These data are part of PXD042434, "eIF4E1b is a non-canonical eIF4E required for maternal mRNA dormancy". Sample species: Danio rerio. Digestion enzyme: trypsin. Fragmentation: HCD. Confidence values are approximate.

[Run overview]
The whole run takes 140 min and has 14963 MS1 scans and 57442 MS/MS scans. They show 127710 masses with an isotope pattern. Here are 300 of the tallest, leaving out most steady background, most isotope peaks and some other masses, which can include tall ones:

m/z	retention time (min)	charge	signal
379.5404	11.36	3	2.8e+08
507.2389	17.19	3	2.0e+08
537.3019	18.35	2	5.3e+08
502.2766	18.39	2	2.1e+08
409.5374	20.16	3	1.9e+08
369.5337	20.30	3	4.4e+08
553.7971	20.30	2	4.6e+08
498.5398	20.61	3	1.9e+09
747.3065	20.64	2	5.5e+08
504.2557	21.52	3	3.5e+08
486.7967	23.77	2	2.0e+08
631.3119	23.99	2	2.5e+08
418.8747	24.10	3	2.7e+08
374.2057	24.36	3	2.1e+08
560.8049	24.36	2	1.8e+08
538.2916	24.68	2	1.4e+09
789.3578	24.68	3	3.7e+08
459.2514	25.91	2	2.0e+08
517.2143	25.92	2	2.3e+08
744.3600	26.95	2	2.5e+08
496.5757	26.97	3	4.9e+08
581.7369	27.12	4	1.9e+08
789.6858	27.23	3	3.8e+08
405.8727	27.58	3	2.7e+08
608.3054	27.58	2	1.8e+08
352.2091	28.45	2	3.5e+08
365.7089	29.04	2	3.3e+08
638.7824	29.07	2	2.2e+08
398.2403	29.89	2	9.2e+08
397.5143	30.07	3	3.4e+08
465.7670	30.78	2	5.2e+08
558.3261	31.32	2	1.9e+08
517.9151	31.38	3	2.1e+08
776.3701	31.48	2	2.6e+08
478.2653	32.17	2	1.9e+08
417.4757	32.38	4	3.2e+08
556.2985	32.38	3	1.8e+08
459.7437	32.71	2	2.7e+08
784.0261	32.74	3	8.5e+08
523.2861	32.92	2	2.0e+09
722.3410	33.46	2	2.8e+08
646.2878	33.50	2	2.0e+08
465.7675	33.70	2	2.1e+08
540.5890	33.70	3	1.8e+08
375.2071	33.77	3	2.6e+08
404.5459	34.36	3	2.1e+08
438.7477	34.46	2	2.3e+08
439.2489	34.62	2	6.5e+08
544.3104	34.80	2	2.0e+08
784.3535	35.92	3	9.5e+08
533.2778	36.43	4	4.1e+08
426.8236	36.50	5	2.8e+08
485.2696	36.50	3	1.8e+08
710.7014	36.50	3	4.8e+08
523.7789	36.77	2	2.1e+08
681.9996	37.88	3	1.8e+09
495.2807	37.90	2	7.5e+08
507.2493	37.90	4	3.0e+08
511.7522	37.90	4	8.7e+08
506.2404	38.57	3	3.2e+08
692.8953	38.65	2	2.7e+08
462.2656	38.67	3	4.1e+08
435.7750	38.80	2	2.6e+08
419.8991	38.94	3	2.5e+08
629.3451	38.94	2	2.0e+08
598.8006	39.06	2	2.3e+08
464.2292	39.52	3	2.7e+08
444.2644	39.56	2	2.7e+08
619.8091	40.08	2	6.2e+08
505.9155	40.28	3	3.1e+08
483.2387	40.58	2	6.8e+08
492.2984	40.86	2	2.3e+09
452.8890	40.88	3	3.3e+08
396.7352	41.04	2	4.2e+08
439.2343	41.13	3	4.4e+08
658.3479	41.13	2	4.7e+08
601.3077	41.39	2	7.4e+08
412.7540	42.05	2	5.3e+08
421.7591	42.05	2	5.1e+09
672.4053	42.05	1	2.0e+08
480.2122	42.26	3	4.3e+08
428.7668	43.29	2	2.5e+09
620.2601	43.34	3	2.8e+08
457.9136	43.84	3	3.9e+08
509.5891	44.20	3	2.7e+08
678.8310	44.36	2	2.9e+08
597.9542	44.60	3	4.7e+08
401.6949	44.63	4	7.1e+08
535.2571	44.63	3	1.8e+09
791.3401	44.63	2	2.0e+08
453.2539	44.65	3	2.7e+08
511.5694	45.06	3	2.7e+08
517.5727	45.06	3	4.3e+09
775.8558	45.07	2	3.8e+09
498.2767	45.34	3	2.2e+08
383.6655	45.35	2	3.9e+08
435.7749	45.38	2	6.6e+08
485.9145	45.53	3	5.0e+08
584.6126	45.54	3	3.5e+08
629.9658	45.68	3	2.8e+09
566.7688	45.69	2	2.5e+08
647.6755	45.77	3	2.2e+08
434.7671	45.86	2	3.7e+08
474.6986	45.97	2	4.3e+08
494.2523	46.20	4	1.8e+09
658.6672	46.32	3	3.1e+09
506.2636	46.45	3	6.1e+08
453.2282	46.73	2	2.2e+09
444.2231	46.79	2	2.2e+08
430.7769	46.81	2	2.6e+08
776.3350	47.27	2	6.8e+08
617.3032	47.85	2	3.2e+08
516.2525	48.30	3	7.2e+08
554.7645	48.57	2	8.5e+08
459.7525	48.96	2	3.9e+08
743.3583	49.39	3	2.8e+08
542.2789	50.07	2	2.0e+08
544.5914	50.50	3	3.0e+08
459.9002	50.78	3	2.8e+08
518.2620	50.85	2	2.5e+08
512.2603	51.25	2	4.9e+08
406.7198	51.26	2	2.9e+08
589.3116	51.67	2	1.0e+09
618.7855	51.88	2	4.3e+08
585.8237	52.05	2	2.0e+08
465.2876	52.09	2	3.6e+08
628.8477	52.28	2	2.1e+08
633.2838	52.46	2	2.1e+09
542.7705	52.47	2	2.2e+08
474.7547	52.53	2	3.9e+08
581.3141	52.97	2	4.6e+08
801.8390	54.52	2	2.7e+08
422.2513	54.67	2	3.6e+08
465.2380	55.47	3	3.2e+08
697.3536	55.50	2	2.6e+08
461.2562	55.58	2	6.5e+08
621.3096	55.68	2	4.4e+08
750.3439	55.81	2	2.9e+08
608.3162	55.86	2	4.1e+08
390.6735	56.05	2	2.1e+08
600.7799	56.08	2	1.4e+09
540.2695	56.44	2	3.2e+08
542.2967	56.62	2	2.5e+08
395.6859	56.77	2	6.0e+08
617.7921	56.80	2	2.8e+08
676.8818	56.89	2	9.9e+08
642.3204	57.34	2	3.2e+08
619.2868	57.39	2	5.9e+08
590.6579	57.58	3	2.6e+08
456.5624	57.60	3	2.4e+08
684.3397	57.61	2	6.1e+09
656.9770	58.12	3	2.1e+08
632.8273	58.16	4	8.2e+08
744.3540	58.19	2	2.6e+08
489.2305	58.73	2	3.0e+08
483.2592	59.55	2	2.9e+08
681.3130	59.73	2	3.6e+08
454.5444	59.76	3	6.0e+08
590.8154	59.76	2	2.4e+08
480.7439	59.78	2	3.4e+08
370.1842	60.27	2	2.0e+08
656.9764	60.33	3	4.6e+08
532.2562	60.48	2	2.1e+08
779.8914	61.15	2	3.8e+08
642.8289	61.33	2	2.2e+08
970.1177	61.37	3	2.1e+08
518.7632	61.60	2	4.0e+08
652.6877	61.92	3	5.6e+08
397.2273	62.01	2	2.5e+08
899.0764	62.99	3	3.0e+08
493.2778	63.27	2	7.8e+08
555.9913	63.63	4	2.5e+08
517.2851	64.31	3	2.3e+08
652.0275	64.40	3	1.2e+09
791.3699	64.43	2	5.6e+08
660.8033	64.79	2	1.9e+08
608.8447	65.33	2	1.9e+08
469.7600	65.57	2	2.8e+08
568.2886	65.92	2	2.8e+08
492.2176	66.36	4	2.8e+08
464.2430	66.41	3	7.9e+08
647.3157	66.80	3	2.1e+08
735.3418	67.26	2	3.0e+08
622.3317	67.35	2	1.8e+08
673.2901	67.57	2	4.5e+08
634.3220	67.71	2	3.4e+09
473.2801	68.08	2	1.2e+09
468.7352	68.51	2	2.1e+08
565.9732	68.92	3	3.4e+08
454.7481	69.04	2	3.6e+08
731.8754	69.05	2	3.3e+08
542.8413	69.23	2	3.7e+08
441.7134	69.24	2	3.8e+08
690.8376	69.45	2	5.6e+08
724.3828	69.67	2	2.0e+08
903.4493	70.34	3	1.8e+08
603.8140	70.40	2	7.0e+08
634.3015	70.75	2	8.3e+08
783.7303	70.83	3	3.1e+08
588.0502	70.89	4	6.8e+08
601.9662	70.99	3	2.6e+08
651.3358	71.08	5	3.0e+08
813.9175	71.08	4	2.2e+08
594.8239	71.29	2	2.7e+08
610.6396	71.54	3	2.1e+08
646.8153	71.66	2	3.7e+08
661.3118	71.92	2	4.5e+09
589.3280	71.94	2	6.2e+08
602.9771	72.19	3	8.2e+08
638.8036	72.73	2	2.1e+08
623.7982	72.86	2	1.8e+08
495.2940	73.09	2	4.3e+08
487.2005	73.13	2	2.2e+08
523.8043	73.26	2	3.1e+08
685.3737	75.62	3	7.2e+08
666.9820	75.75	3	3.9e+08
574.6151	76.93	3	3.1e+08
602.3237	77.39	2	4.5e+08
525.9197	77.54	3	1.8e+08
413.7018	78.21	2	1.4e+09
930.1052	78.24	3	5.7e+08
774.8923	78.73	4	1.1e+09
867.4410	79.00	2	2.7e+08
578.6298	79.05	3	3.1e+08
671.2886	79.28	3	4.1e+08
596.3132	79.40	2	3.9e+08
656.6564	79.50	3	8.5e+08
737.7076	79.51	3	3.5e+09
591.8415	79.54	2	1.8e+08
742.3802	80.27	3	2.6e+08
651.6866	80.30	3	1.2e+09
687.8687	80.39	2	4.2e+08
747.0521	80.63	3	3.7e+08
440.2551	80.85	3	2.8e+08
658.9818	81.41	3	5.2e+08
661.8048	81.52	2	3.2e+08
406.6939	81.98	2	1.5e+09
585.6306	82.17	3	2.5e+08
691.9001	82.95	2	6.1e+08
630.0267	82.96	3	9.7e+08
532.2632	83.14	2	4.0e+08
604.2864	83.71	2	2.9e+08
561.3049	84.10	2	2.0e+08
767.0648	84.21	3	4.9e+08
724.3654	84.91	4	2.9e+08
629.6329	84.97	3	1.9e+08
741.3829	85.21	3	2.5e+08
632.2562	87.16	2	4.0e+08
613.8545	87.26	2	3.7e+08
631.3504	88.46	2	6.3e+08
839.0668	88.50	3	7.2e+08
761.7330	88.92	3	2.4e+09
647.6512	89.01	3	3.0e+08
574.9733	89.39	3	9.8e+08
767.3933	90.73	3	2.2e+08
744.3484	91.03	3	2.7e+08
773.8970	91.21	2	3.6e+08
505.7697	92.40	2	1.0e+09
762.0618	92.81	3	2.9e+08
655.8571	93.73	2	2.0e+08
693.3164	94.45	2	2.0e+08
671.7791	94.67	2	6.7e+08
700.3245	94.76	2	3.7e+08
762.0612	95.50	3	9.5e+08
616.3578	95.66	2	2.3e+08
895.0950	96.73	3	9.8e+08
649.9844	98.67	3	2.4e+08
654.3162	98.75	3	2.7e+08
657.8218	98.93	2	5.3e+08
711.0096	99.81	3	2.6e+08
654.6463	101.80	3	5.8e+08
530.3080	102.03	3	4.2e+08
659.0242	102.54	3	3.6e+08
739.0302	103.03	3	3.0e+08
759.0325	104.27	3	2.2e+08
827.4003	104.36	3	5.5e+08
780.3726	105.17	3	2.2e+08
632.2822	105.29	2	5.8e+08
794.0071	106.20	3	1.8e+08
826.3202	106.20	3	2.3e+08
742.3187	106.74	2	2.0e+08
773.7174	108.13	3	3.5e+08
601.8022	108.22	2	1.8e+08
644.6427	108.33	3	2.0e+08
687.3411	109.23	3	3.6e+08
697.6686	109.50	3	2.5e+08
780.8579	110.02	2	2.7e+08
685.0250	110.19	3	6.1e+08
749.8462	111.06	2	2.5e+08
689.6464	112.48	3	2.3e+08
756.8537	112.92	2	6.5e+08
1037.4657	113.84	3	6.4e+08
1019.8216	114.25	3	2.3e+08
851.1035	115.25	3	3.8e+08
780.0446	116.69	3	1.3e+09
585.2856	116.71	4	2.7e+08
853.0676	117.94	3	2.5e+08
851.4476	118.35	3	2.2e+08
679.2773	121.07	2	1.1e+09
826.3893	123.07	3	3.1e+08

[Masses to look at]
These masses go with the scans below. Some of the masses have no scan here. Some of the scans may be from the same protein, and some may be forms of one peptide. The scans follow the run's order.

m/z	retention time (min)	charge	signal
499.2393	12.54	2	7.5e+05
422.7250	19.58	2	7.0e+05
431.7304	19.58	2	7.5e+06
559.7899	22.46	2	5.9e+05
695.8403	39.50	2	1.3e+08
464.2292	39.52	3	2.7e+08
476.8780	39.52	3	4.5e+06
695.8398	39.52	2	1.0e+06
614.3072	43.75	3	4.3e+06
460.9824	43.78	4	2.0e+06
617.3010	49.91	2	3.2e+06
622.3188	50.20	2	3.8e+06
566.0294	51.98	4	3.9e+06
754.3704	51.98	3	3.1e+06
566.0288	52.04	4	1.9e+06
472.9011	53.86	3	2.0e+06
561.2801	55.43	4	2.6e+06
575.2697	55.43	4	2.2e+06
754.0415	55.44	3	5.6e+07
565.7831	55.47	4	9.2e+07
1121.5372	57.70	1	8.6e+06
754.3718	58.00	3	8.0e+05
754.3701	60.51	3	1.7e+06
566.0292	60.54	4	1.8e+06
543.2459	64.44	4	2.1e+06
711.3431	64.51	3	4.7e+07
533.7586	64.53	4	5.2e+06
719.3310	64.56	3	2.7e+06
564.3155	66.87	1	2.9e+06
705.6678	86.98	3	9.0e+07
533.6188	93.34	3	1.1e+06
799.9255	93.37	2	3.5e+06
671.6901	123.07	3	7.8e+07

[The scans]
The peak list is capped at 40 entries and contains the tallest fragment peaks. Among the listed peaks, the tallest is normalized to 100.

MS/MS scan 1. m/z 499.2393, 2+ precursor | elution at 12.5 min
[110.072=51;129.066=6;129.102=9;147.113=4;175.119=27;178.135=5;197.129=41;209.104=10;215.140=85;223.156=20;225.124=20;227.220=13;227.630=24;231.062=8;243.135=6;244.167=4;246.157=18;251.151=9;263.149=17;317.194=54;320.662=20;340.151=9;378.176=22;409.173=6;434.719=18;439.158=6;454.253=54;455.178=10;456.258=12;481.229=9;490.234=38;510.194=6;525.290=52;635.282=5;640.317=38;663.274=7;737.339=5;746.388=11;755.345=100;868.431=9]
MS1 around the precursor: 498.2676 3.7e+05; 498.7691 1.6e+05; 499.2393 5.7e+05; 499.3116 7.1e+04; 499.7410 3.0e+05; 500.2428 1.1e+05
Call: ELDDAHAAR (0.99)
Protein: Myosin-11a isoform X1 (myh11a, A0A8M9QFE6)
Ion assignments:
imm H: 110.072
y1: 175.119
int(AH): 209.104
a2: 215.140
b2-H2O: 225.124
y4++: 227.630
int(DD): 231.062
b2: 243.135
y2: 246.157
y5++: 263.149
y3: 317.194
y6++: 320.662
b3-H2O: 340.151
y7++: 378.176
y8++: 434.719
int(DDAH): 439.158
y4: 454.253
b4-H2O: 455.178
prec-H2O++: 490.234
y5: 525.290
y6: 640.317
b6-H2O: 663.274
y7-H2O: 737.339
y7: 755.345
y8: 868.431

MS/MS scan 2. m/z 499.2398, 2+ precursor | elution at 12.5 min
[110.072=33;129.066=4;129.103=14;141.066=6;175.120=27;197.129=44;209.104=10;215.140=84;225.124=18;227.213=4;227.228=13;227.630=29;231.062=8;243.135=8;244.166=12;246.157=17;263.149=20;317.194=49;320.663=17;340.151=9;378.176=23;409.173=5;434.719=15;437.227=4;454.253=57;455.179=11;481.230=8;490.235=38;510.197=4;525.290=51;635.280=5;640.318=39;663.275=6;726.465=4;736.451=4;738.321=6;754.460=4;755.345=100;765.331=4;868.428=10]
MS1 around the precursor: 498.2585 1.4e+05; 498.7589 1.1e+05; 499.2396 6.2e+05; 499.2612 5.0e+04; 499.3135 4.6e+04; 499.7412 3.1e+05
Same precursor as scan 1 and at about the same time. The peaks in common include scan 1's y5, y5++, y6, y6++, y7, y7++, y8 and y8++.
Call: ELDDAHAAR (0.99)
Protein: Myosin-11a isoform X1 (myh11a, A0A8M9QFE6)
Ion assignments:
imm H: 110.072
y1: 175.120
int(AH): 209.104
a2: 215.140
b2-H2O: 225.124
y4++: 227.630
int(DD): 231.062
b2: 243.135
y2: 246.157
y5++: 263.149
y3: 317.194
y6++: 320.663
b3-H2O: 340.151
y7++: 378.176
y8++: 434.719
y4-NH3: 437.227
y4: 454.253
b4-H2O: 455.179
prec-H2O++: 490.235
y5: 525.290
y6: 640.318
b6-H2O: 663.275
y7-NH3: 738.321
y7: 755.345
y8: 868.428

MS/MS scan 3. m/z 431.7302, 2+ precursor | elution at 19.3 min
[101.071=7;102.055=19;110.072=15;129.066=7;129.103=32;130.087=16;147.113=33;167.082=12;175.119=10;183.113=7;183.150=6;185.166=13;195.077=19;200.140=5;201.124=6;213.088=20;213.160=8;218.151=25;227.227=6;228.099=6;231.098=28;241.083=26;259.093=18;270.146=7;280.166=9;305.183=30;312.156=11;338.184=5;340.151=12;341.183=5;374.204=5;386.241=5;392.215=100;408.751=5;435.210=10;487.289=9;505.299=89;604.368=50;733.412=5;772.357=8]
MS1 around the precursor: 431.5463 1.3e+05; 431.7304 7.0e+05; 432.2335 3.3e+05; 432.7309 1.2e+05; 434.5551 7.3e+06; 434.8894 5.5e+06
Call: EEVLSSAK (0.99)
Protein: Myosin-11a isoform X1 (myh11a, A0A8M9QFE6)
Ion assignments:
a1: 102.055
y1-H2O: 129.103
y1-NH3: 130.087
y1: 147.113
int(VL-CO): 185.166
y2-H2O: 200.140
y2-NH3: 201.124
int(VL): 213.160
y2: 218.151
a2: 231.098
b2-H2O: 241.083
b2: 259.093
y3: 305.183
b3-H2O: 340.151
y4-H2O: 374.204
y4: 392.215
y5-H2O: 487.289
y5: 505.299
y6: 604.368
y7: 733.412

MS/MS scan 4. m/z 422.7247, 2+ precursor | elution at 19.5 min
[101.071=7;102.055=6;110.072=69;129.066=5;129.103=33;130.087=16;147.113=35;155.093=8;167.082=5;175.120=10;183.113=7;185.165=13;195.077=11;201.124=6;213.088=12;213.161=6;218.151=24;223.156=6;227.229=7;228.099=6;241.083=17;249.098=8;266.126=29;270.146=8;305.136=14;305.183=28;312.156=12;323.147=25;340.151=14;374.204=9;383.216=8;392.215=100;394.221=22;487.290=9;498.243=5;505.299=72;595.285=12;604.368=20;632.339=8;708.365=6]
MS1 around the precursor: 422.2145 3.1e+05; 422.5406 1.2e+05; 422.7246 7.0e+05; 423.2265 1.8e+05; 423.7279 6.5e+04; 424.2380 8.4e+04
Call: EE[-18.0106]VLSSAK (0.45); else E[-18.0106]EVLSSAK (0.45)
Same sequence; the site is what is uncertain.
Protein: Myosin-11a isoform X1 (myh11a, A0A8M9QFE6)
Ion assignments for the first candidate:
a1: 102.055
y1-H2O: 129.103
y1-NH3: 130.087
y1: 147.113
int(VL-CO): 185.165
y2-NH3: 201.124
a2: 213.088
int(VL): 213.161
y2: 218.151
b2: 241.083
y3: 305.183
a3: 312.156
b3: 340.151
y4-H2O: 374.204
y4: 392.215
y5-H2O: 487.290
y5: 505.299
y6: 604.368

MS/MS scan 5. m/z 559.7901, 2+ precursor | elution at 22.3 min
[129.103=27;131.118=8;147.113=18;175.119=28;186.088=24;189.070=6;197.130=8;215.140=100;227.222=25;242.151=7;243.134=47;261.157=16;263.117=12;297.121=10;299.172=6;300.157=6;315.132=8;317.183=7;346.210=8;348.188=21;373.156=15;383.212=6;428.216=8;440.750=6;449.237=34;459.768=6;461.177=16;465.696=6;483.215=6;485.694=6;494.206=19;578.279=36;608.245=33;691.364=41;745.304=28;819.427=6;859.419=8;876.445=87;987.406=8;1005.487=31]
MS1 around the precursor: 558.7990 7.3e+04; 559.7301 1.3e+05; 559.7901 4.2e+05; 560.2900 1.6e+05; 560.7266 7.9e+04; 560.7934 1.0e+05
Call: LEGQIETSNK (0.99)
Protein: Myosin-11a isoform X1 (myh11a, A0A8M9QFE6)
Ion assignments:
y1-H2O: 129.103
y1: 147.113
int(GQ): 186.088
a2: 215.140
int(QI): 242.151
b2: 243.134
y2: 261.157
int(EGQ-H2O): 297.121
int(GQI): 299.172
b3: 300.157
int(EGQ): 315.132
y3: 348.188
b4: 428.216
y4: 449.237
y5: 578.279
y6: 691.364
y7: 819.427
y8-NH3: 859.419
y8: 876.445
y9: 1005.487

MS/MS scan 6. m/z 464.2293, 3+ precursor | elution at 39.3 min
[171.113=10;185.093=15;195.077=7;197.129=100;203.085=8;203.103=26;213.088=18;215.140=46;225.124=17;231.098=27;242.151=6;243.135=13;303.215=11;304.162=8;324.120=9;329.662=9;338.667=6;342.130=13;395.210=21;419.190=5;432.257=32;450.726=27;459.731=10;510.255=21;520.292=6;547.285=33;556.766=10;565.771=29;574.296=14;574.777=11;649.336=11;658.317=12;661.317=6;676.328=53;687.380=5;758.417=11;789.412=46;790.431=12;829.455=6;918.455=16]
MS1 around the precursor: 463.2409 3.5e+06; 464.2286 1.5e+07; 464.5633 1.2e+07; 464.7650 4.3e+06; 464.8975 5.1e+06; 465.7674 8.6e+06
Call: ELETELEDERK (0.99)
Protein: Myosin-11a isoform X1 (myh11a, A0A8M9QFE6)
Ion assignments:
int(ET-CO): 203.103
int(ET-H2O): 213.088
a2: 215.140
b2-H2O: 225.124
int(ET): 231.098
b2: 243.135
y2: 303.215
y5-H2O++: 329.662
y5++: 338.667
y6++: 395.210
y3: 432.257
y7-H2O++: 450.726
y7++: 459.731
y8++: 510.255
y4: 547.285
y9-H2O++: 565.771
y9++: 574.777
y5-H2O: 658.317
y5: 676.328
y6: 789.412
y7: 918.455

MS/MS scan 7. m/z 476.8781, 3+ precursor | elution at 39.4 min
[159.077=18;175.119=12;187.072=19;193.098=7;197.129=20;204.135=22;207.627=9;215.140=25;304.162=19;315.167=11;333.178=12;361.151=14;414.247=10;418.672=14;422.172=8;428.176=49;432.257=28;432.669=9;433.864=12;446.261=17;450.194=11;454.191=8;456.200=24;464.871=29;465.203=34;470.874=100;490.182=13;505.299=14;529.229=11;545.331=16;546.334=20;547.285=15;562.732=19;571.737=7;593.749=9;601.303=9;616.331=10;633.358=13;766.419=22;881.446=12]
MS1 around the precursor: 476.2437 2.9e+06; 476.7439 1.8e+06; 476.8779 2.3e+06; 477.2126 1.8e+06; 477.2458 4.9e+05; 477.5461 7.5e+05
Call: ELETELEDERK with a calcium ion in place of two protons (+37.947 Da) (unlocalised) (0.40); else other (0.60)
Protein: Myosin-11a isoform X1 (myh11a, A0A8M9QFE6), if the peptide is right
Ion assignments:
y3-H2O++: 207.627
a2: 215.140
y3-H2O: 414.247
y3: 432.257
y10+++: 433.864
prec-H2O+++: 470.874
y8++: 529.229
y4: 547.285
y9++: 593.749

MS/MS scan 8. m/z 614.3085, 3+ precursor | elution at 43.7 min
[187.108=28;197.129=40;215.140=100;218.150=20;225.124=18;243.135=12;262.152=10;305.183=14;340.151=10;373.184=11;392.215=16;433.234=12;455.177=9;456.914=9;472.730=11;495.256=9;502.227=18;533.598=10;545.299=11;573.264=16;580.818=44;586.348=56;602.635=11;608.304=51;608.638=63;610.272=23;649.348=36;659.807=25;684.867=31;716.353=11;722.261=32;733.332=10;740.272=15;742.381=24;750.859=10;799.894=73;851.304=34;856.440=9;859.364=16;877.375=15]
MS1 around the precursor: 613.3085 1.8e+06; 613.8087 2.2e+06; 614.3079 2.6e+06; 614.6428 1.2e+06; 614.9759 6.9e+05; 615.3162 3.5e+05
Against scan 2, the neutral mass is about 843.44 Da heavier. The peaks in common include that scan's b2. Moved by the same mass, divided by the ion's charge: that scan's y4++ to 649.348 (y12++ here), y5++ to 684.867 (y13++ here), y6++ to 742.381 (y14++ here), y7++ to 799.894 (y15++ here), y8++ to 856.440 (y16++ here).
Call: ELDDAHAAREEVLSSAK (0.99)
Protein: Myosin-11a isoform X1 (myh11a, A0A8M9QFE6)
Ion assignments:
a2: 215.140
y2: 218.150
b2-H2O: 225.124
b2: 243.135
y3: 305.183
b3-H2O: 340.151
y4: 392.215
b4-H2O: 455.177
y14+++: 495.256
y15+++: 533.598
y10++: 545.299
y11++: 580.818
prec-H2O+++: 608.304
prec-NH3+++: 608.638
b11-H2O++: 610.272
y12++: 649.348
b12-H2O++: 659.807
y13++: 684.867
b13-H2O++: 716.353
y14++: 742.381
y15++: 799.894
y16++: 856.440

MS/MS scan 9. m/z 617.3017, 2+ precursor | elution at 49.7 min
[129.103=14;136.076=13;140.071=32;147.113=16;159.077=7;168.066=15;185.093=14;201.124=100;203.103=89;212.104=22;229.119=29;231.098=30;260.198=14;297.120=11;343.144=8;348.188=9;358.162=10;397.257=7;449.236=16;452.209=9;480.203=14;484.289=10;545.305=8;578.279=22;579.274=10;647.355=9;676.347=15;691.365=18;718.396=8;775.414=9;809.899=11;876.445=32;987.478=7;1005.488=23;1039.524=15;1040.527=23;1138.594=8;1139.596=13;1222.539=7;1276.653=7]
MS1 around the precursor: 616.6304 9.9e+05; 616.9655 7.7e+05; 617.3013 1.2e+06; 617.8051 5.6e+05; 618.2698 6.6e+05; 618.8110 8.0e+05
Relative to scan 5, this peptide measures about 115.02 Da heavier. The peaks in common include that scan's y1, y3, y4, y5, y6, y8 and y9. Shifted by that mass: that scan's b2 to 358.162 (b3 here).
Call: DLEGQIETSNK (0.99)
Protein: Myosin-11a isoform X1 (myh11a, A0A8M9QFE6)
Ion assignments:
y1-H2O: 129.103
y1: 147.113
a2: 201.124
b2: 229.119
y3: 348.188
b3: 358.162
y4: 449.236
y5: 578.279
y6: 691.365
y8: 876.445
y9-H2O: 987.478
y9: 1005.488

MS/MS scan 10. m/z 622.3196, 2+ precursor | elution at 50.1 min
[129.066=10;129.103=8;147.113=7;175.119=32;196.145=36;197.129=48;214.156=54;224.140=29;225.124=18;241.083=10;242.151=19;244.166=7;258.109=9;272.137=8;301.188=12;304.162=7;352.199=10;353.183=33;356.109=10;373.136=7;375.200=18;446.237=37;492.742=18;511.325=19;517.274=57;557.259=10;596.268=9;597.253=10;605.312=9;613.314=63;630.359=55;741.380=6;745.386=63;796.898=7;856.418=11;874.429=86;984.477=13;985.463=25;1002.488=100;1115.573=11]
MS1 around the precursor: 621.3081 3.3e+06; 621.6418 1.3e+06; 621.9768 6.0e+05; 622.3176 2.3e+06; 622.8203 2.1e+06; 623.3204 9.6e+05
Call: QLQEDLAAAER (0.99)
Protein: Myosin-11a isoform X1 (myh11a, A0A8M9QFE6)
Ion assignments:
y1: 175.119
a2: 214.156
b2-H2O: 224.140
b2-NH3: 225.124
b2: 242.151
int(QE): 258.109
y2: 304.162
b3-H2O: 352.199
b3-NH3: 353.183
int(QED): 373.136
y3: 375.200
y4: 446.237
y9-H2O++: 492.742
y5: 517.274
b5-H2O: 596.268
b5-NH3: 597.253
prec-H2O++: 613.314
y6: 630.359
y7: 745.386
y8-H2O: 856.418
y8: 874.429
y9-H2O: 984.477
y9-NH3: 985.463
y9: 1002.488
y10: 1115.573

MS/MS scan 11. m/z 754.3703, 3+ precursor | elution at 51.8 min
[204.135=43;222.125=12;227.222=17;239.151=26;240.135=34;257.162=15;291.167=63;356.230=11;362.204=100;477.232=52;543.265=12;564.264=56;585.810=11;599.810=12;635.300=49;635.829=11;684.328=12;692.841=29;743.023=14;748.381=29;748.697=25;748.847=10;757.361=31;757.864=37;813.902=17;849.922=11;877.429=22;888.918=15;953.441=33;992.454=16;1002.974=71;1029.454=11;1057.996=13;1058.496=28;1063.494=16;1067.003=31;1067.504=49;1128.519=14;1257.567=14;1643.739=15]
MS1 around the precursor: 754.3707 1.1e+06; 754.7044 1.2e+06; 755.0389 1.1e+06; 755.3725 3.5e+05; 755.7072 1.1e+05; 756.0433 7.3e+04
Call: KQVEAERDELADELASN[+0.9840]ASGK (0.99)
Protein: Myosin-11a isoform X1 (myh11a, A0A8M9QFE6)
Ion assignments:
y2: 204.135
b2-H2O: 239.151
b2-NH3: 240.135
b2: 257.162
y3: 291.167
b3: 356.230
y4: 362.204
y5: 477.232
b9++: 543.265
y6: 564.264
b10++: 599.810
y7: 635.300
b12-NH3++: 684.328
b12++: 692.841
y8: 748.381
prec-NH3+++: 748.697
b13-NH3++: 748.847
b13++: 757.361
b13++ iso1: 757.864
b14++: 813.902
y9: 877.429
y17++: 888.918
y18++: 953.441
y10: 992.454
y19++: 1002.974
b20++: 1057.996
y20-NH3++: 1058.496
y11: 1063.494
y20++: 1067.003
b9-H2O: 1067.504

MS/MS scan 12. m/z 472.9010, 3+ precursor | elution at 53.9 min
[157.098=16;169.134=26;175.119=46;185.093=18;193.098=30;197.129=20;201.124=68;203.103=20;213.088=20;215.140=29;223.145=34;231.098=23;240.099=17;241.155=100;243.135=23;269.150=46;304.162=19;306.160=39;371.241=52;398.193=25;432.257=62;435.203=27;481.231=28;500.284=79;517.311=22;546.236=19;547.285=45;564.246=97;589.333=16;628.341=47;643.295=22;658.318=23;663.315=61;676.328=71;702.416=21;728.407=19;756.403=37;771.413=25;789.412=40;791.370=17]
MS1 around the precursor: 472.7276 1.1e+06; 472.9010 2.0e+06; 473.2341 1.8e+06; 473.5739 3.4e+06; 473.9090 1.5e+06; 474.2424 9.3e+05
Against scan 6, this peptide measures about 26.02 Da heavier. Recurring here: that scan's y3, y4, y5 and y6. Moved by the same mass: scan 6's b2 to 269.150.
Call: [+26.0157]-ELETELEDERK (0.85); else other (0.15)
Protein: Myosin-11a isoform X1 (myh11a, A0A8M9QFE6)
Ion assignments:
a2: 241.155
b2: 269.150
b3: 398.193
y3: 432.257
b4-H2O: 481.231
y4: 547.285
y5-H2O: 658.318
y5: 676.328
y6: 789.412

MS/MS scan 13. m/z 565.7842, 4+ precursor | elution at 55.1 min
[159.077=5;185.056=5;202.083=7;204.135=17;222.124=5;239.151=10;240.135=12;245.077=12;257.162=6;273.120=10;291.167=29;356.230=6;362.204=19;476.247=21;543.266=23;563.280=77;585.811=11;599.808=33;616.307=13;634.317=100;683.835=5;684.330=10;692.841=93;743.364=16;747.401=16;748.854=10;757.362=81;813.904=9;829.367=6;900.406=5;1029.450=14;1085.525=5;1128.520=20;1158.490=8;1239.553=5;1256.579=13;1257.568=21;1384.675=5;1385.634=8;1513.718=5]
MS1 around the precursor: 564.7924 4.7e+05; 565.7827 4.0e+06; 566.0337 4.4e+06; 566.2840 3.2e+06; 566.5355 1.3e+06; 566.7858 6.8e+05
Relative to scan 11, the neutral mass is about 0.98 Da lighter. Shared peaks include that scan's b9++, b10++, b12++, b13++, b14++, y2, y3 and y4. Moved by the same mass: scan 11's y5 to 476.247, y6 to 563.280, y7 to 634.317, y8 to 747.401.
Call: KQVEAERDELADELASNASGK (0.99)
Protein: Myosin-11a isoform X1 (myh11a, A0A8M9QFE6)
Ion assignments:
int(AS): 159.077
int(SN): 202.083
y2: 204.135
b2-H2O: 239.151
b2-NH3: 240.135
int(DE): 245.077
b2: 257.162
int(ASN): 273.120
y3: 291.167
b3: 356.230
y4: 362.204
y5: 476.247
b9++: 543.266
y6: 563.280
b10++: 599.808
y7-H2O: 616.307
y7: 634.317
b12-H2O++: 683.835
b12-NH3++: 684.330
b12++: 692.841
y8: 747.401
b13-NH3++: 748.854
b13++: 757.362
b14++: 813.904
b9: 1085.525
b12: 1384.675
b13: 1513.718

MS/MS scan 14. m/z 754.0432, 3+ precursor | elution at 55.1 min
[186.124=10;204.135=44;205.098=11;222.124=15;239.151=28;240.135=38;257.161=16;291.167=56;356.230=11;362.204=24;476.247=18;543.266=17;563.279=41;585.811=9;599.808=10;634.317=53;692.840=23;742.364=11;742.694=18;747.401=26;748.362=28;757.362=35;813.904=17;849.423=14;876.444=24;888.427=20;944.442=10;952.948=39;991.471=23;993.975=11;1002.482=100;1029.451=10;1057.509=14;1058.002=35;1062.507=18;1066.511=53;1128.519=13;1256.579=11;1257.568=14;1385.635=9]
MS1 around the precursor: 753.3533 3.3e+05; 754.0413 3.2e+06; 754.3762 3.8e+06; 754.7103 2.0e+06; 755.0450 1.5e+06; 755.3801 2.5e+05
Same neutral mass as scan 13, in a different charge state and at about the same time. Recurring here: that scan's b14++, y2, y3, y4, y5, y6, y7 and y8.
Call: KQVEAERDELADELASNASGK (0.99)
Protein: Myosin-11a isoform X1 (myh11a, A0A8M9QFE6)
Ion assignments:
y2-H2O: 186.124
y2: 204.135
b2-H2O: 239.151
b2-NH3: 240.135
b2: 257.161
y3: 291.167
b3: 356.230
y4: 362.204
y5: 476.247
b9++: 543.266
y6: 563.279
b10++: 599.808
y7: 634.317
b12++: 692.840
y8: 747.401
prec-NH3+++: 748.362
b13++: 757.362
b14++: 813.904
b15++: 849.423
y9: 876.444
y17++: 888.427
y18-NH3++: 944.442
y18++: 952.948
y10: 991.471
y19-NH3++: 993.975
y19++: 1002.482
b20++: 1057.509
y20-NH3++: 1058.002
y11: 1062.507
y20++: 1066.511

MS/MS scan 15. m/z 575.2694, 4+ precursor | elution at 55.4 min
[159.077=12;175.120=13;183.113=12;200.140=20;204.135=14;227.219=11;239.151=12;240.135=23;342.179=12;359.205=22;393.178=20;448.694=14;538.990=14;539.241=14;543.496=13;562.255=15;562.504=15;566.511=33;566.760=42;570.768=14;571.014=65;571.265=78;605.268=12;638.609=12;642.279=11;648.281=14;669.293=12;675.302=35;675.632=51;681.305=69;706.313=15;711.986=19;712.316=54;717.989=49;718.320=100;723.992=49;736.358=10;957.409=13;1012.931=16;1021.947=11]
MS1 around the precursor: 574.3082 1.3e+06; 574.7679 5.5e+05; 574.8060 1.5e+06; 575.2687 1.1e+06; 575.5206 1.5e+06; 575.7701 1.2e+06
Call: not identified

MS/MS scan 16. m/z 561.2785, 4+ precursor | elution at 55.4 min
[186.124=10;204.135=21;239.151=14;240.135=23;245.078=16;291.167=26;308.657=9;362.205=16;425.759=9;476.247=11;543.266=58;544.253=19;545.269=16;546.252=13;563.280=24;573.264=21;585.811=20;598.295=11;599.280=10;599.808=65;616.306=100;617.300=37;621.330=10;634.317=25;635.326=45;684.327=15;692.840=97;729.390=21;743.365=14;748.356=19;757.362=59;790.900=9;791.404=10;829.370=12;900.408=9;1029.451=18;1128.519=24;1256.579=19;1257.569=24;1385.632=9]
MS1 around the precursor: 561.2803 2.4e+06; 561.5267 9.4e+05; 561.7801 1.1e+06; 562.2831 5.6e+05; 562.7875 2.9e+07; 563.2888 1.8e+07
Call: unidentified

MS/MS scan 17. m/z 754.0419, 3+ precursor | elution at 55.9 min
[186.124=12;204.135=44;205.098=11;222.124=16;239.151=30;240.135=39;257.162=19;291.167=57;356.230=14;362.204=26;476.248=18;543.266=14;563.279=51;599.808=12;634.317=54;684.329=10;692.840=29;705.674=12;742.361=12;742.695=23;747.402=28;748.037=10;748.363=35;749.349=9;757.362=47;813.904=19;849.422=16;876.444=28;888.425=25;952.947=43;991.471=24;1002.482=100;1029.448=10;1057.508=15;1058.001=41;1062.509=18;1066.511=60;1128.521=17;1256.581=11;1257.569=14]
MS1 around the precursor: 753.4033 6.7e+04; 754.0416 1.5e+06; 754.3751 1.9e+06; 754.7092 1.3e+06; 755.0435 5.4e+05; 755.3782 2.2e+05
The same neutral mass as scan 13, in a different charge state. The peaks in common include that scan's b14++, y2, y3, y4, y5, y6, y7 and y8.
Call: KQVEAERDELADELASNASGK (0.99)
Protein: Myosin-11a isoform X1 (myh11a, A0A8M9QFE6)
Ion assignments:
y2-H2O: 186.124
y2: 204.135
b2-H2O: 239.151
b2-NH3: 240.135
b2: 257.162
y3: 291.167
b3: 356.230
y4: 362.204
y5: 476.248
b9++: 543.266
y6: 563.279
b10++: 599.808
y7: 634.317
b12-NH3++: 684.329
b12++: 692.840
y8: 747.402
prec-H2O+++: 748.037
prec-NH3+++: 748.363
b13++: 757.362
b14++: 813.904
b15++: 849.422
y9: 876.444
y17++: 888.425
y18++: 952.947
y10: 991.471
y19++: 1002.482
b20++: 1057.508
y20-NH3++: 1058.001
y11: 1062.509
y20++: 1066.511

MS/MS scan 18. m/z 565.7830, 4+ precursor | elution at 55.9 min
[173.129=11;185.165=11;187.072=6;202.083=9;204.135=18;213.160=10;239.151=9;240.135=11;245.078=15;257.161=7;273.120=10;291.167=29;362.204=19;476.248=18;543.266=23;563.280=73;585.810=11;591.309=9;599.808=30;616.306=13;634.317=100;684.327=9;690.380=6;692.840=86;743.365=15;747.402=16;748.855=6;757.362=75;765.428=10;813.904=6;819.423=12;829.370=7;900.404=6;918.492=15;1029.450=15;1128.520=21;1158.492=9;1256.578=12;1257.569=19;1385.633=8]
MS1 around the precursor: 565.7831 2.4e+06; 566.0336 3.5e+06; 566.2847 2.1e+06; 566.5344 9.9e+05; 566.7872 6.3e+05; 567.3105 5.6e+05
The same neutral mass as scan 17, at another charge and at about the same time. Shared peaks include scan 17's b14++, y2, y3, y4, y5, y6, y7 and y8.
Call: KQVEAERDELADELASNASGK (0.99)
Protein: Myosin-11a isoform X1 (myh11a, A0A8M9QFE6)
Ion assignments:
int(AD): 187.072
int(SN): 202.083
y2: 204.135
b2-H2O: 239.151
b2-NH3: 240.135
int(DE): 245.078
b2: 257.161
int(ASN): 273.120
y3: 291.167
y4: 362.204
y5: 476.248
b9++: 543.266
y6: 563.280
b10++: 599.808
y7-H2O: 616.306
y7: 634.317
b12-NH3++: 684.327
b12++: 692.840
y8: 747.402
b13-NH3++: 748.855
b13++: 757.362
b14++: 813.904

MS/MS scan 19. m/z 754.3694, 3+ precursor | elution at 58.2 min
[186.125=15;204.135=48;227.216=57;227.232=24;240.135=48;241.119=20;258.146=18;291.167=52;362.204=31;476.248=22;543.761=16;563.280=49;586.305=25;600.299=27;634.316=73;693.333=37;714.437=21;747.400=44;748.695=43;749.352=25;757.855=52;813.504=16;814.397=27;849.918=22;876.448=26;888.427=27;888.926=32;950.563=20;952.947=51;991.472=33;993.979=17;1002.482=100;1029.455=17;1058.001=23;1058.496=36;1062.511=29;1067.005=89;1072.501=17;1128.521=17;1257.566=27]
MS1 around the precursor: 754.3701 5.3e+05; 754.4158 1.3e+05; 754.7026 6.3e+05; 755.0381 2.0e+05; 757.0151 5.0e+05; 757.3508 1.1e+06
The same precursor as scan 11, but 6 min later. A modification may sit on another residue here, which would move the fragments between the two sites. The peaks in common include scan 11's b20++, y2, y3, y4 and y20++.
Call: KQ[+0.9840]VEAERDELADELASNASGK (0.99)
Protein: Myosin-11a isoform X1 (myh11a, A0A8M9QFE6)
Ion assignments:
y2-H2O: 186.125
y2: 204.135
b2-H2O: 240.135
b2-NH3: 241.119
b2: 258.146
y3: 291.167
y4: 362.204
y5: 476.248
b9++: 543.761
y6: 563.280
b10++: 600.299
y7: 634.316
b12++: 693.333
y8: 747.400
prec-NH3+++: 748.695
b13++: 757.855
b14++: 814.397
b15++: 849.918
y9: 876.448
y17++: 888.427
y17++ iso1: 888.926
y18++: 952.947
y10: 991.472
y19++: 1002.482
b20++: 1058.001
y20-NH3++: 1058.496
y11: 1062.511
y20++: 1067.005

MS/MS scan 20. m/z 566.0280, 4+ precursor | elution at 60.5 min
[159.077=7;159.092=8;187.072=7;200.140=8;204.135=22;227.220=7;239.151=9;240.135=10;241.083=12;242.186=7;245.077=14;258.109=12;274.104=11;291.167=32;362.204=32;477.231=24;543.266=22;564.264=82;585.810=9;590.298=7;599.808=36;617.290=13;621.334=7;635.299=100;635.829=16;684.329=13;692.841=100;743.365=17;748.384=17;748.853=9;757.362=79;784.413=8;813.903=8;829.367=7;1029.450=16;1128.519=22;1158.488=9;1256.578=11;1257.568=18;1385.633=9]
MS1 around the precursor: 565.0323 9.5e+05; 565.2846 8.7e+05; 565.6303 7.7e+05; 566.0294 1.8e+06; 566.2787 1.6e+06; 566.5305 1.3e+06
Same neutral mass as scan 19, at another charge, but 2 min later. A modification may sit on another residue here, which would move the fragments between the two sites. Recurring here: scan 19's y2, y3 and y4.
Call: KQVEAERDELADELASN[+0.9840]ASGK (0.99)
Protein: Myosin-11a isoform X1 (myh11a, A0A8M9QFE6)
Ion assignments:
int(AS): 159.077
int(AD): 187.072
y2: 204.135
b2-H2O: 239.151
b2-NH3: 240.135
int(DE): 245.077
int(ASN[+0.9840]): 274.104
y3: 291.167
y4: 362.204
y5: 477.231
b9++: 543.266
y6: 564.264
b10++: 599.808
y7-H2O: 617.290
y7: 635.299
b12-NH3++: 684.329
b12++: 692.841
y8: 748.384
b13-NH3++: 748.853
b13++: 757.362
b14++: 813.903

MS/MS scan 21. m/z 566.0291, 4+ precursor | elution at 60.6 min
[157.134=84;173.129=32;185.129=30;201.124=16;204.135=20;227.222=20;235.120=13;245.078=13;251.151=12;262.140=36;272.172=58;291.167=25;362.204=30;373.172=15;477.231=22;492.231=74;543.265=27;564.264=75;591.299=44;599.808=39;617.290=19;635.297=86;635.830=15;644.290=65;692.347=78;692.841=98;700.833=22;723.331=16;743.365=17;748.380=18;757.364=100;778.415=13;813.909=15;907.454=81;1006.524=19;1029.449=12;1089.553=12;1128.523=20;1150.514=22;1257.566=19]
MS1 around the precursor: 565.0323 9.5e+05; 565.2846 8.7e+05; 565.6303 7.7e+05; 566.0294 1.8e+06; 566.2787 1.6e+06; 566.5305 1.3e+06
Same neutral mass as scan 19, in a different charge state, but 2 min later. A modification may sit on another residue here, which would move the fragments between the two sites. The peaks in common include scan 19's y2, y3 and y4.
Call: KQVEAERDELADELASN[+0.9840]ASGK (0.99)
Protein: Myosin-11a isoform X1 (myh11a, A0A8M9QFE6)
Ion assignments:
int(LA-CO): 157.134
int(LA): 185.129
y2: 204.135
int(DE): 245.078
y3: 291.167
y4: 362.204
y5: 477.231
b9++: 543.265
y6: 564.264
b10-NH3++: 591.299
b10++: 599.808
y7-H2O: 617.290
y7: 635.297
b12++: 692.841
y8: 748.380
b13++: 757.364
b14++: 813.909

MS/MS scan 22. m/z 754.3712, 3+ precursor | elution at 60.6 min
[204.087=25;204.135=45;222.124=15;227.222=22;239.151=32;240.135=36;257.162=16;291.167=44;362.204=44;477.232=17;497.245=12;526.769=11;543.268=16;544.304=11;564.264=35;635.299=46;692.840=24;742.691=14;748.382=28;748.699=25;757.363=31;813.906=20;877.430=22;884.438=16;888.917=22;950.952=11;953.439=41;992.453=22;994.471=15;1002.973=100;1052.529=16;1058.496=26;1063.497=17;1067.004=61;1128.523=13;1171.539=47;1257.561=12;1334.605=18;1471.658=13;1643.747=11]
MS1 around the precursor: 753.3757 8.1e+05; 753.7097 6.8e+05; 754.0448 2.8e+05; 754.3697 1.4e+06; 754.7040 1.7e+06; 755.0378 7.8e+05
Same precursor as scan 11, but 9 min later. Recurring here: scan 11's y8, y9, y10, y11, y17++, y18++, y19++ and y20++.
Call: KQVEAERDELADELASN[+0.9840]ASGK (0.99)
Protein: Myosin-11a isoform X1 (myh11a, A0A8M9QFE6)
Ion assignments:
y2: 204.135
b2-H2O: 239.151
b2-NH3: 240.135
b2: 257.162
y3: 291.167
y4: 362.204
y5: 477.232
b9++: 543.268
y6: 564.264
y7: 635.299
b12++: 692.840
y8: 748.382
prec-NH3+++: 748.699
b13++: 757.363
b14++: 813.906
y9: 877.430
y17++: 888.917
y18++: 953.439
y10: 992.453
y19++: 1002.973
y20-NH3++: 1058.496
y11: 1063.497
y20++: 1067.004

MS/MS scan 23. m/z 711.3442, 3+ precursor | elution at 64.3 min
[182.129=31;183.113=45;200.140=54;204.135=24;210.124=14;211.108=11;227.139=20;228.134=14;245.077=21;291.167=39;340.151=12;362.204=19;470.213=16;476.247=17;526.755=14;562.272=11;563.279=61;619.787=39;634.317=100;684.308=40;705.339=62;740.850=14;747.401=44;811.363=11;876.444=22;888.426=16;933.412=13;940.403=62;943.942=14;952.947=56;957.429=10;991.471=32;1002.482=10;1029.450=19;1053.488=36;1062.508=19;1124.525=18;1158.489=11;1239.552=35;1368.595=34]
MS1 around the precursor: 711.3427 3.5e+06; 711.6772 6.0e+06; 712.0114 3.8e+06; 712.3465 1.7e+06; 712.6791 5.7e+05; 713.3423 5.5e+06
Against scan 18, this peptide measures about 128.09 Da lighter. Recurring here: scan 18's y2, y3, y4, y5, y6, y7 and y8.
Call: QVEAERDELADELASNASGK (0.99)
Protein: Myosin-11a isoform X1 (myh11a, A0A8M9QFE6)
Ion assignments:
a2: 200.140
y2: 204.135
b2-H2O: 210.124
b2-NH3: 211.108
b2: 228.134
int(DE): 245.077
y3: 291.167
b3-NH3: 340.151
y4: 362.204
b8-H2O++: 470.213
y5: 476.247
b9-H2O++: 526.755
b10-H2O++: 562.272
y6: 563.279
b11-H2O++: 619.787
y7: 634.317
b12-H2O++: 684.308
prec-H2O+++: 705.339
b13-H2O++: 740.850
y8: 747.401
b7-NH3: 811.363
y9: 876.444
y17++: 888.426
b8-NH3: 940.403
y18-H2O++: 943.942
y18++: 952.947
b8: 957.429
y10: 991.471
y19++: 1002.482
b9-NH3: 1053.488
y11: 1062.508
b10-NH3: 1124.525
b11-NH3: 1239.552
b12-NH3: 1368.595

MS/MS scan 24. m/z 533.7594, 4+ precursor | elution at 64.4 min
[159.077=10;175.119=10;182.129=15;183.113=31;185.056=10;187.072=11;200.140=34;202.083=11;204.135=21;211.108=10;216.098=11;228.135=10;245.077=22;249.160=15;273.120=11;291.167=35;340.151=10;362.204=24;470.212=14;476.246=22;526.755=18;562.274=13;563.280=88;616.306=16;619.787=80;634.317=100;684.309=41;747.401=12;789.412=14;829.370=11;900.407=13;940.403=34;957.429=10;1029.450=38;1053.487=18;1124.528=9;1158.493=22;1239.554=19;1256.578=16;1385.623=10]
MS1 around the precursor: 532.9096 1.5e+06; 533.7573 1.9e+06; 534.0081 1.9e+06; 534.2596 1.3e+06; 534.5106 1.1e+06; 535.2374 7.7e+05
The same neutral mass as scan 23, at another charge and at about the same time. Recurring here: scan 23's b8, y2, y3, y4, y5, y6, y7 and y8.
Call: QVEAERDELADELASNASGK (0.99)
Protein: Myosin-11a isoform X1 (myh11a, A0A8M9QFE6)
Ion assignments:
int(AS): 159.077
int(AD): 187.072
a2: 200.140
int(SN): 202.083
y2: 204.135
b2-NH3: 211.108
int(ASG): 216.098
b2: 228.135
int(DE): 245.077
int(ASN): 273.120
y3: 291.167
b3-NH3: 340.151
y4: 362.204
b8-H2O++: 470.212
y5: 476.246
b9-H2O++: 526.755
b10-H2O++: 562.274
y6: 563.280
y7-H2O: 616.306
b11-H2O++: 619.787
y7: 634.317
b12-H2O++: 684.309
y8: 747.401
b8-NH3: 940.403
b8: 957.429
b9-NH3: 1053.487
b10-NH3: 1124.528
b11-NH3: 1239.554
b11: 1256.578
b12: 1385.623

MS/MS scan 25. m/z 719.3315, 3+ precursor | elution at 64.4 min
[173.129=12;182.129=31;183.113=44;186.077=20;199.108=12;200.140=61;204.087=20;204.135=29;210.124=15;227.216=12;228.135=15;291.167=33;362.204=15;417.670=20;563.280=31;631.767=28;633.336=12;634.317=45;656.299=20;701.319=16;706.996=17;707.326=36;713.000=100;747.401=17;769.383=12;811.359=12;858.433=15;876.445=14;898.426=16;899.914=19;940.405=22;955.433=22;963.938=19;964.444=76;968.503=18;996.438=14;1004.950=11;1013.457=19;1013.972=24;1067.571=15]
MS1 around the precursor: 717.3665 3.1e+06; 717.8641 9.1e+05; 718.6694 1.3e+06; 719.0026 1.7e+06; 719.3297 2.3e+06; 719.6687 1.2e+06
Call: QVEAERDELADELASNASGK with an aluminium ion in place of three protons (+23.958 Da); the site is not settled (0.40); else other (0.60)
Protein: Myosin-11a isoform X1 (myh11a, A0A8M9QFE6), if the peptide is right
Ion assignments:
a2: 200.140
y2: 204.135
b2-H2O: 210.124
b2: 228.135
y3: 291.167
y4: 362.204
b7-H2O++: 417.670
y6: 563.280
b11-H2O++: 631.767
y7: 634.317
y8: 747.401
y9-H2O: 858.433
y9: 876.445
b19-H2O++: 996.438

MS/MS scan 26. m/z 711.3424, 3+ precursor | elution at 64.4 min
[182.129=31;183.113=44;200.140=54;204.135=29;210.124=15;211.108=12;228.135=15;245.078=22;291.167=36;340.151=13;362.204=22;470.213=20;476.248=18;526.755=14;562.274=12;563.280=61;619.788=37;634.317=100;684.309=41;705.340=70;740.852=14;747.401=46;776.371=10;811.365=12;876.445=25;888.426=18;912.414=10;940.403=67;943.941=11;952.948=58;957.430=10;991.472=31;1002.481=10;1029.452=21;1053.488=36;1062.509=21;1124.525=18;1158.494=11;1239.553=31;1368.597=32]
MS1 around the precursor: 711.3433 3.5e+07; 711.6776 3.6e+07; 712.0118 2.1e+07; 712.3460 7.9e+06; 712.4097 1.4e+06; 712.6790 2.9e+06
Same neutral mass as scan 24, in a different charge state and at about the same time. Shared peaks include scan 24's b8, y2, y3, y4, y5, y6, y7 and y8.
Call: QVEAERDELADELASNASGK (0.99)
Protein: Myosin-11a isoform X1 (myh11a, A0A8M9QFE6)
Ion assignments:
a2: 200.140
y2: 204.135
b2-H2O: 210.124
b2-NH3: 211.108
b2: 228.135
int(DE): 245.078
y3: 291.167
b3-NH3: 340.151
y4: 362.204
b8-H2O++: 470.213
y5: 476.248
b9-H2O++: 526.755
b10-H2O++: 562.274
y6: 563.280
b11-H2O++: 619.788
y7: 634.317
b12-H2O++: 684.309
prec-H2O+++: 705.340
b13-H2O++: 740.852
y8: 747.401
b14-H2O++: 776.371
b7-NH3: 811.365
y9: 876.445
y17++: 888.426
b8-NH3: 940.403
y18-H2O++: 943.941
y18++: 952.948
b8: 957.430
y10: 991.472
y19++: 1002.481
b9-NH3: 1053.488
y11: 1062.509
b10-NH3: 1124.525
b11-NH3: 1239.553
b12-NH3: 1368.597

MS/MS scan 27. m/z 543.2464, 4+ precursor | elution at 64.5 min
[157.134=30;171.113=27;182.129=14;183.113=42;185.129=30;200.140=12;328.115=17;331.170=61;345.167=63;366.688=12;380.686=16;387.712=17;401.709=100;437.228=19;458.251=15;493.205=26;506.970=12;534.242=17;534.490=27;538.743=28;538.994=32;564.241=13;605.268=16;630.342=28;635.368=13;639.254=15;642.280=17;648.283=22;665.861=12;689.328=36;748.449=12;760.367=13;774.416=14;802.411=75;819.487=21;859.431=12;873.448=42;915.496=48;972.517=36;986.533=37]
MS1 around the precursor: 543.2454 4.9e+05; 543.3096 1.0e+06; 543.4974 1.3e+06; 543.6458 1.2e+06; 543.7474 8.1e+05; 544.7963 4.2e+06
Call: unidentified

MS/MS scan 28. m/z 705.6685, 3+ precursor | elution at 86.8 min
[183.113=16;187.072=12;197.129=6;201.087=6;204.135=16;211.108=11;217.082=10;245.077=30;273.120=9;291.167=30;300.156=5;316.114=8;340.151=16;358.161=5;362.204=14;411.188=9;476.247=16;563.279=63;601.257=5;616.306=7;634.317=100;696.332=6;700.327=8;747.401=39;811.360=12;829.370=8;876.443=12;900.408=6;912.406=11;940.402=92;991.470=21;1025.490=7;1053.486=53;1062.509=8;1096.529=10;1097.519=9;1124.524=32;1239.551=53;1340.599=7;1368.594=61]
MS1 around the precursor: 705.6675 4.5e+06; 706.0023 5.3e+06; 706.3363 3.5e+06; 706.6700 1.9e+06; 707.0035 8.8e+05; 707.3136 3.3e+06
Against scan 26, the neutral mass is about 17.02 Da lighter. The peaks in common include scan 26's y4, y5, y6, y7, y8, y9, y10 and y11. Moved by the same mass: scan 26's b2 to 211.108, b8 to 940.402.
Call: [-17.0265]-QVEAERDELADELASNASGK (0.99)
Protein: Myosin-11a isoform X1 (myh11a, A0A8M9QFE6)
Ion assignments:
a2: 183.113
int(AD): 187.072
int(EA): 201.087
y2: 204.135
b2: 211.108
int(DE-CO): 217.082
int(DE): 245.077
int(ASN): 273.120
y3: 291.167
int(VEA): 300.156
int(ADE): 316.114
b3: 340.151
int(DEL): 358.161
y4: 362.204
b4: 411.188
y5: 476.247
y6: 563.279
y7-H2O: 616.306
y7: 634.317
b6: 696.332
y8: 747.401
b7: 811.360
y9: 876.443
a8: 912.406
b8: 940.402
y10: 991.470
a9: 1025.490
b9: 1053.486
y11: 1062.509
a10: 1096.529
b10: 1124.524
b11: 1239.551
a12: 1340.599
b12: 1368.594

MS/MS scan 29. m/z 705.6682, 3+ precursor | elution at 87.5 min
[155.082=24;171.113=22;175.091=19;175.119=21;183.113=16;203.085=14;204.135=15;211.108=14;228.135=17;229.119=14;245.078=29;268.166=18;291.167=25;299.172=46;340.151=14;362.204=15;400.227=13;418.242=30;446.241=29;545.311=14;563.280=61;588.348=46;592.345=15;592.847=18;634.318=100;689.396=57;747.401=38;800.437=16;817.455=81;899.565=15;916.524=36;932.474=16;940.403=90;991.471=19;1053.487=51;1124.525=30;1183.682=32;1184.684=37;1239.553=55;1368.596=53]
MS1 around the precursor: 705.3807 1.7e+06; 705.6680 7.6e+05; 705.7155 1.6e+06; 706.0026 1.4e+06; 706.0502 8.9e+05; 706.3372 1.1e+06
The same precursor as scan 28. The peaks in common include scan 28's b12, y2, y3, y4, y6, y7, y8 and y10.
Call: [-17.0265]-QVEAERDELADELASNASGK (0.99)
Protein: Myosin-11a isoform X1 (myh11a, A0A8M9QFE6)
Ion assignments:
a2: 183.113
y2: 204.135
b2: 211.108
int(VE): 229.119
int(DE): 245.078
y3: 291.167
b3: 340.151
y4: 362.204
y6: 563.280
y7: 634.318
y8: 747.401
b8: 940.403
y10: 991.471
b9: 1053.487
b10: 1124.525
b11: 1239.553
b12: 1368.596
Probably co-isolated: AVQFVEEQPGLVQTGLGSVR/3 at m/z 705.38, with b2 171.113, y1 175.119, b3 299.172, y4 418.242, b4 446.241, b5 545.311, y6 588.348, y7 689.396, y8 817.455, y9 916.524, y12 1183.682

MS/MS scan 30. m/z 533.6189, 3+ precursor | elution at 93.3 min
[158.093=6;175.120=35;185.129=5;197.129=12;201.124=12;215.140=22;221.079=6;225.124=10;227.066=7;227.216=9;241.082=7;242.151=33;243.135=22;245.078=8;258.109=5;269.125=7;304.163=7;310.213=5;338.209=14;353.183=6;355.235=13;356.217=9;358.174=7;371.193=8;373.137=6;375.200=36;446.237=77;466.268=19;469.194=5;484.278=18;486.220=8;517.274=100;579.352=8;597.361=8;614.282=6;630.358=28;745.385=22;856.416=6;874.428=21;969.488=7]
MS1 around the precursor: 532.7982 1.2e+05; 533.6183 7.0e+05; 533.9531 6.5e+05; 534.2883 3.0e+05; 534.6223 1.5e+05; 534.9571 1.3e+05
Against scan 10, this peptide measures about 355.21 Da heavier. The peaks in common include that scan's y1, y2, y3, y4, y5, y6, y7 and y8. Shifted by that mass: that scan's b2 to 597.361 (b5 here).
Call: ELLQLQEDLAAAER (0.99)
Protein: Myosin-11a isoform X1 (myh11a, A0A8M9QFE6)
Ion assignments:
y1-NH3: 158.093
y1: 175.120
int(LA): 185.129
a2: 215.140
b2-H2O: 225.124
int(ED-H2O): 227.066
int(LQ): 242.151
b2: 243.135
int(ED): 245.078
int(QE): 258.109
y2: 304.163
b3-H2O: 338.209
int(LQE-H2O): 353.183
int(LLQ): 355.235
b3: 356.217
y3-NH3: 358.174
int(LQE): 371.193
int(QED): 373.137
y3: 375.200
y4: 446.237
b4-H2O: 466.268
b4: 484.278
int(LQED): 486.220
y5: 517.274
b5-H2O: 579.352
b5: 597.361
y6: 630.358
y7: 745.385
y8-H2O: 856.416
y8: 874.428
b8: 969.488

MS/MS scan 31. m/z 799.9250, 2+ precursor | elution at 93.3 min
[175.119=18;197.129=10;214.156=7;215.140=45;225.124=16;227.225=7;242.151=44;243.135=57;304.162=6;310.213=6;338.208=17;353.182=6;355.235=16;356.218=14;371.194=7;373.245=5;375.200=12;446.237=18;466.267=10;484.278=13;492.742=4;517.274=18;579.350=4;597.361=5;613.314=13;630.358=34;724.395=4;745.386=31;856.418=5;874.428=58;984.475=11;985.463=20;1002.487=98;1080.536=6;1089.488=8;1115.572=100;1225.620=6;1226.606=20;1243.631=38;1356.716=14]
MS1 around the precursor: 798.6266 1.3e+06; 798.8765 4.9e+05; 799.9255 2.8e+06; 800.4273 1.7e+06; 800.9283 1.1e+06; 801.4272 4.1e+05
The same neutral mass as scan 30, in a different charge state and at about the same time. The peaks in common include that scan's y1, y2, y3, y4, y5, y6, y7 and y8.
Call: ELLQLQEDLAAAER (0.99)
Protein: Myosin-11a isoform X1 (myh11a, A0A8M9QFE6)
Ion assignments:
y1: 175.119
int(LQ-CO): 214.156
a2: 215.140
b2-H2O: 225.124
int(LQ): 242.151
b2: 243.135
y2: 304.162
b3-H2O: 338.208
int(LQE-H2O): 353.182
int(LLQ): 355.235
b3: 356.218
int(LQE): 371.194
y3: 375.200
y4: 446.237
b4-H2O: 466.267
b4: 484.278
y9-H2O++: 492.742
y5: 517.274
b5-H2O: 579.350
b5: 597.361
y11-H2O++: 613.314
y6: 630.358
y7: 745.386
y8-H2O: 856.418
y8: 874.428
y9-H2O: 984.475
y9-NH3: 985.463
y9: 1002.487
y10: 1115.572
y11-H2O: 1225.620
y11-NH3: 1226.606
y11: 1243.631
y12: 1356.716

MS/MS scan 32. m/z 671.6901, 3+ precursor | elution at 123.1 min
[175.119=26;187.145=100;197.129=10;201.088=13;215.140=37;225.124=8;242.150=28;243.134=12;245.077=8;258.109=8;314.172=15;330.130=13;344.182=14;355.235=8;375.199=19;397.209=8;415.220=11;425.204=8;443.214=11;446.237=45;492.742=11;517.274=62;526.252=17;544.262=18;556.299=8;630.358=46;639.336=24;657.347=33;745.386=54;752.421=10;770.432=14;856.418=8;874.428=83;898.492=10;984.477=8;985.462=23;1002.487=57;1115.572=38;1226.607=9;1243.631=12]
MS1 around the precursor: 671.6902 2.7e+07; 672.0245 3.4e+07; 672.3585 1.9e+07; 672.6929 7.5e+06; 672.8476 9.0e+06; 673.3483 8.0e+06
Against scan 31, the neutral mass is about 414.21 Da heavier. Shared peaks include that scan's y4, y5, y6, y7, y8, y9, y10 and y11. Shifted by that mass: scan 31's b2 to 657.347 (b6 here), b3 to 770.432 (b7 here), b4 to 898.492 (b8 here).
Call: TLEAELLQLQEDLAAAER (0.99)
Protein: Myosin-11a isoform X1 (myh11a, A0A8M9QFE6)
Ion assignments:
y1: 175.119
a2: 187.145
b2-H2O: 197.129
int(EA): 201.088
b2: 215.140
int(LE-H2O): 225.124
int(LQ): 242.150
int(LE): 243.134
int(ED): 245.077
int(QE): 258.109
int(LEA): 314.172
int(EAE): 330.130
b3: 344.182
int(LLQ): 355.235
y3: 375.199
b4-H2O: 397.209
b4: 415.220
int(LEAE): 443.214
y4: 446.237
y9-H2O++: 492.742
y5: 517.274
b5-H2O: 526.252
b5: 544.262
y6: 630.358
b6-H2O: 639.336
b6: 657.347
y7: 745.386
b7-H2O: 752.421
b7: 770.432
y8-H2O: 856.418
y8: 874.428
b8: 898.492
y9-H2O: 984.477
y9-NH3: 985.462
y9: 1002.487
y10: 1115.572
y11-NH3: 1226.607
y11: 1243.631

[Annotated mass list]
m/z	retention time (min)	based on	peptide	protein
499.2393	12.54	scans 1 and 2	ELDDAHAAR	myh11a
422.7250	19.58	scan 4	EE[-18.0106]VLSSAK (site uncertain)	myh11a
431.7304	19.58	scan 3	EEVLSSAK	myh11a
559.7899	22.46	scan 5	LEGQIETSNK	myh11a
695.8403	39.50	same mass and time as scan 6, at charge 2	ELETELEDERK	myh11a
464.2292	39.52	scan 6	ELETELEDERK	myh11a
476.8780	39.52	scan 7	ELETELEDERK + a calcium ion in place of two protons (+37.947 Da) (site open) (only a guess)	myh11a, if the peptide is right
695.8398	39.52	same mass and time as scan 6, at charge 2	ELETELEDERK	myh11a
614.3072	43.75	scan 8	ELDDAHAAREEVLSSAK	myh11a
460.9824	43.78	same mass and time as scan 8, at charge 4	ELDDAHAAREEVLSSAK	myh11a
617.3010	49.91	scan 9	DLEGQIETSNK	myh11a
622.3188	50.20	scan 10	QLQEDLAAAER	myh11a
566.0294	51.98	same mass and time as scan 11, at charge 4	KQVEAERDELADELASN[+0.9840]ASGK	myh11a
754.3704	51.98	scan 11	KQVEAERDELADELASN[+0.9840]ASGK	myh11a
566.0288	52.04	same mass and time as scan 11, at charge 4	KQVEAERDELADELASN[+0.9840]ASGK	myh11a
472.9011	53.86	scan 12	[+26.0157]-ELETELEDERK	myh11a
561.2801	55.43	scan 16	no label	-
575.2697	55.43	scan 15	no label	-
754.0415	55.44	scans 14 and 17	KQVEAERDELADELASNASGK	myh11a
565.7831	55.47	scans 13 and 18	KQVEAERDELADELASNASGK	myh11a
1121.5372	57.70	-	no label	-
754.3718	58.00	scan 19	KQ[+0.9840]VEAERDELADELASNASGK	myh11a
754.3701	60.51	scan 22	KQVEAERDELADELASN[+0.9840]ASGK	myh11a
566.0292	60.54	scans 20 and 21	KQVEAERDELADELASN[+0.9840]ASGK	myh11a
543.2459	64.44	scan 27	no label	-
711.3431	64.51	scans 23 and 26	QVEAERDELADELASNASGK	myh11a
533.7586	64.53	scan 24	QVEAERDELADELASNASGK	myh11a
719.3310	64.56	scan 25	QVEAERDELADELASNASGK with an aluminium ion in place of three protons (+23.958 Da) (unlocalised) (only a guess)	myh11a, if the peptide is right
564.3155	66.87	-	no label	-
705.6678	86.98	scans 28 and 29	[-17.0265]-QVEAERDELADELASNASGK	myh11a
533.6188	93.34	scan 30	ELLQLQEDLAAAER	myh11a
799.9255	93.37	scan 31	ELLQLQEDLAAAER	myh11a
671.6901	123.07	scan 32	TLEAELLQLQEDLAAAER	myh11a

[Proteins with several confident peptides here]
- Scans 1, 2, 3, 4, 5, 6, 8, 9, 10, 11, 12, 13, 14, 17, 18, 19, 20, 21, 22, 23, 24, 26, 28, 29, 30, 31 and 32: 11 peptides of Myosin-11a isoform X1 (myh11a, A0A8M9QFE6). These scans cover residues 1607-1617, 1635-1645, 1667-1683, 1691-1708 and 1711-1731 of its 1983 residues. Scans 7 and 25 may belong here too.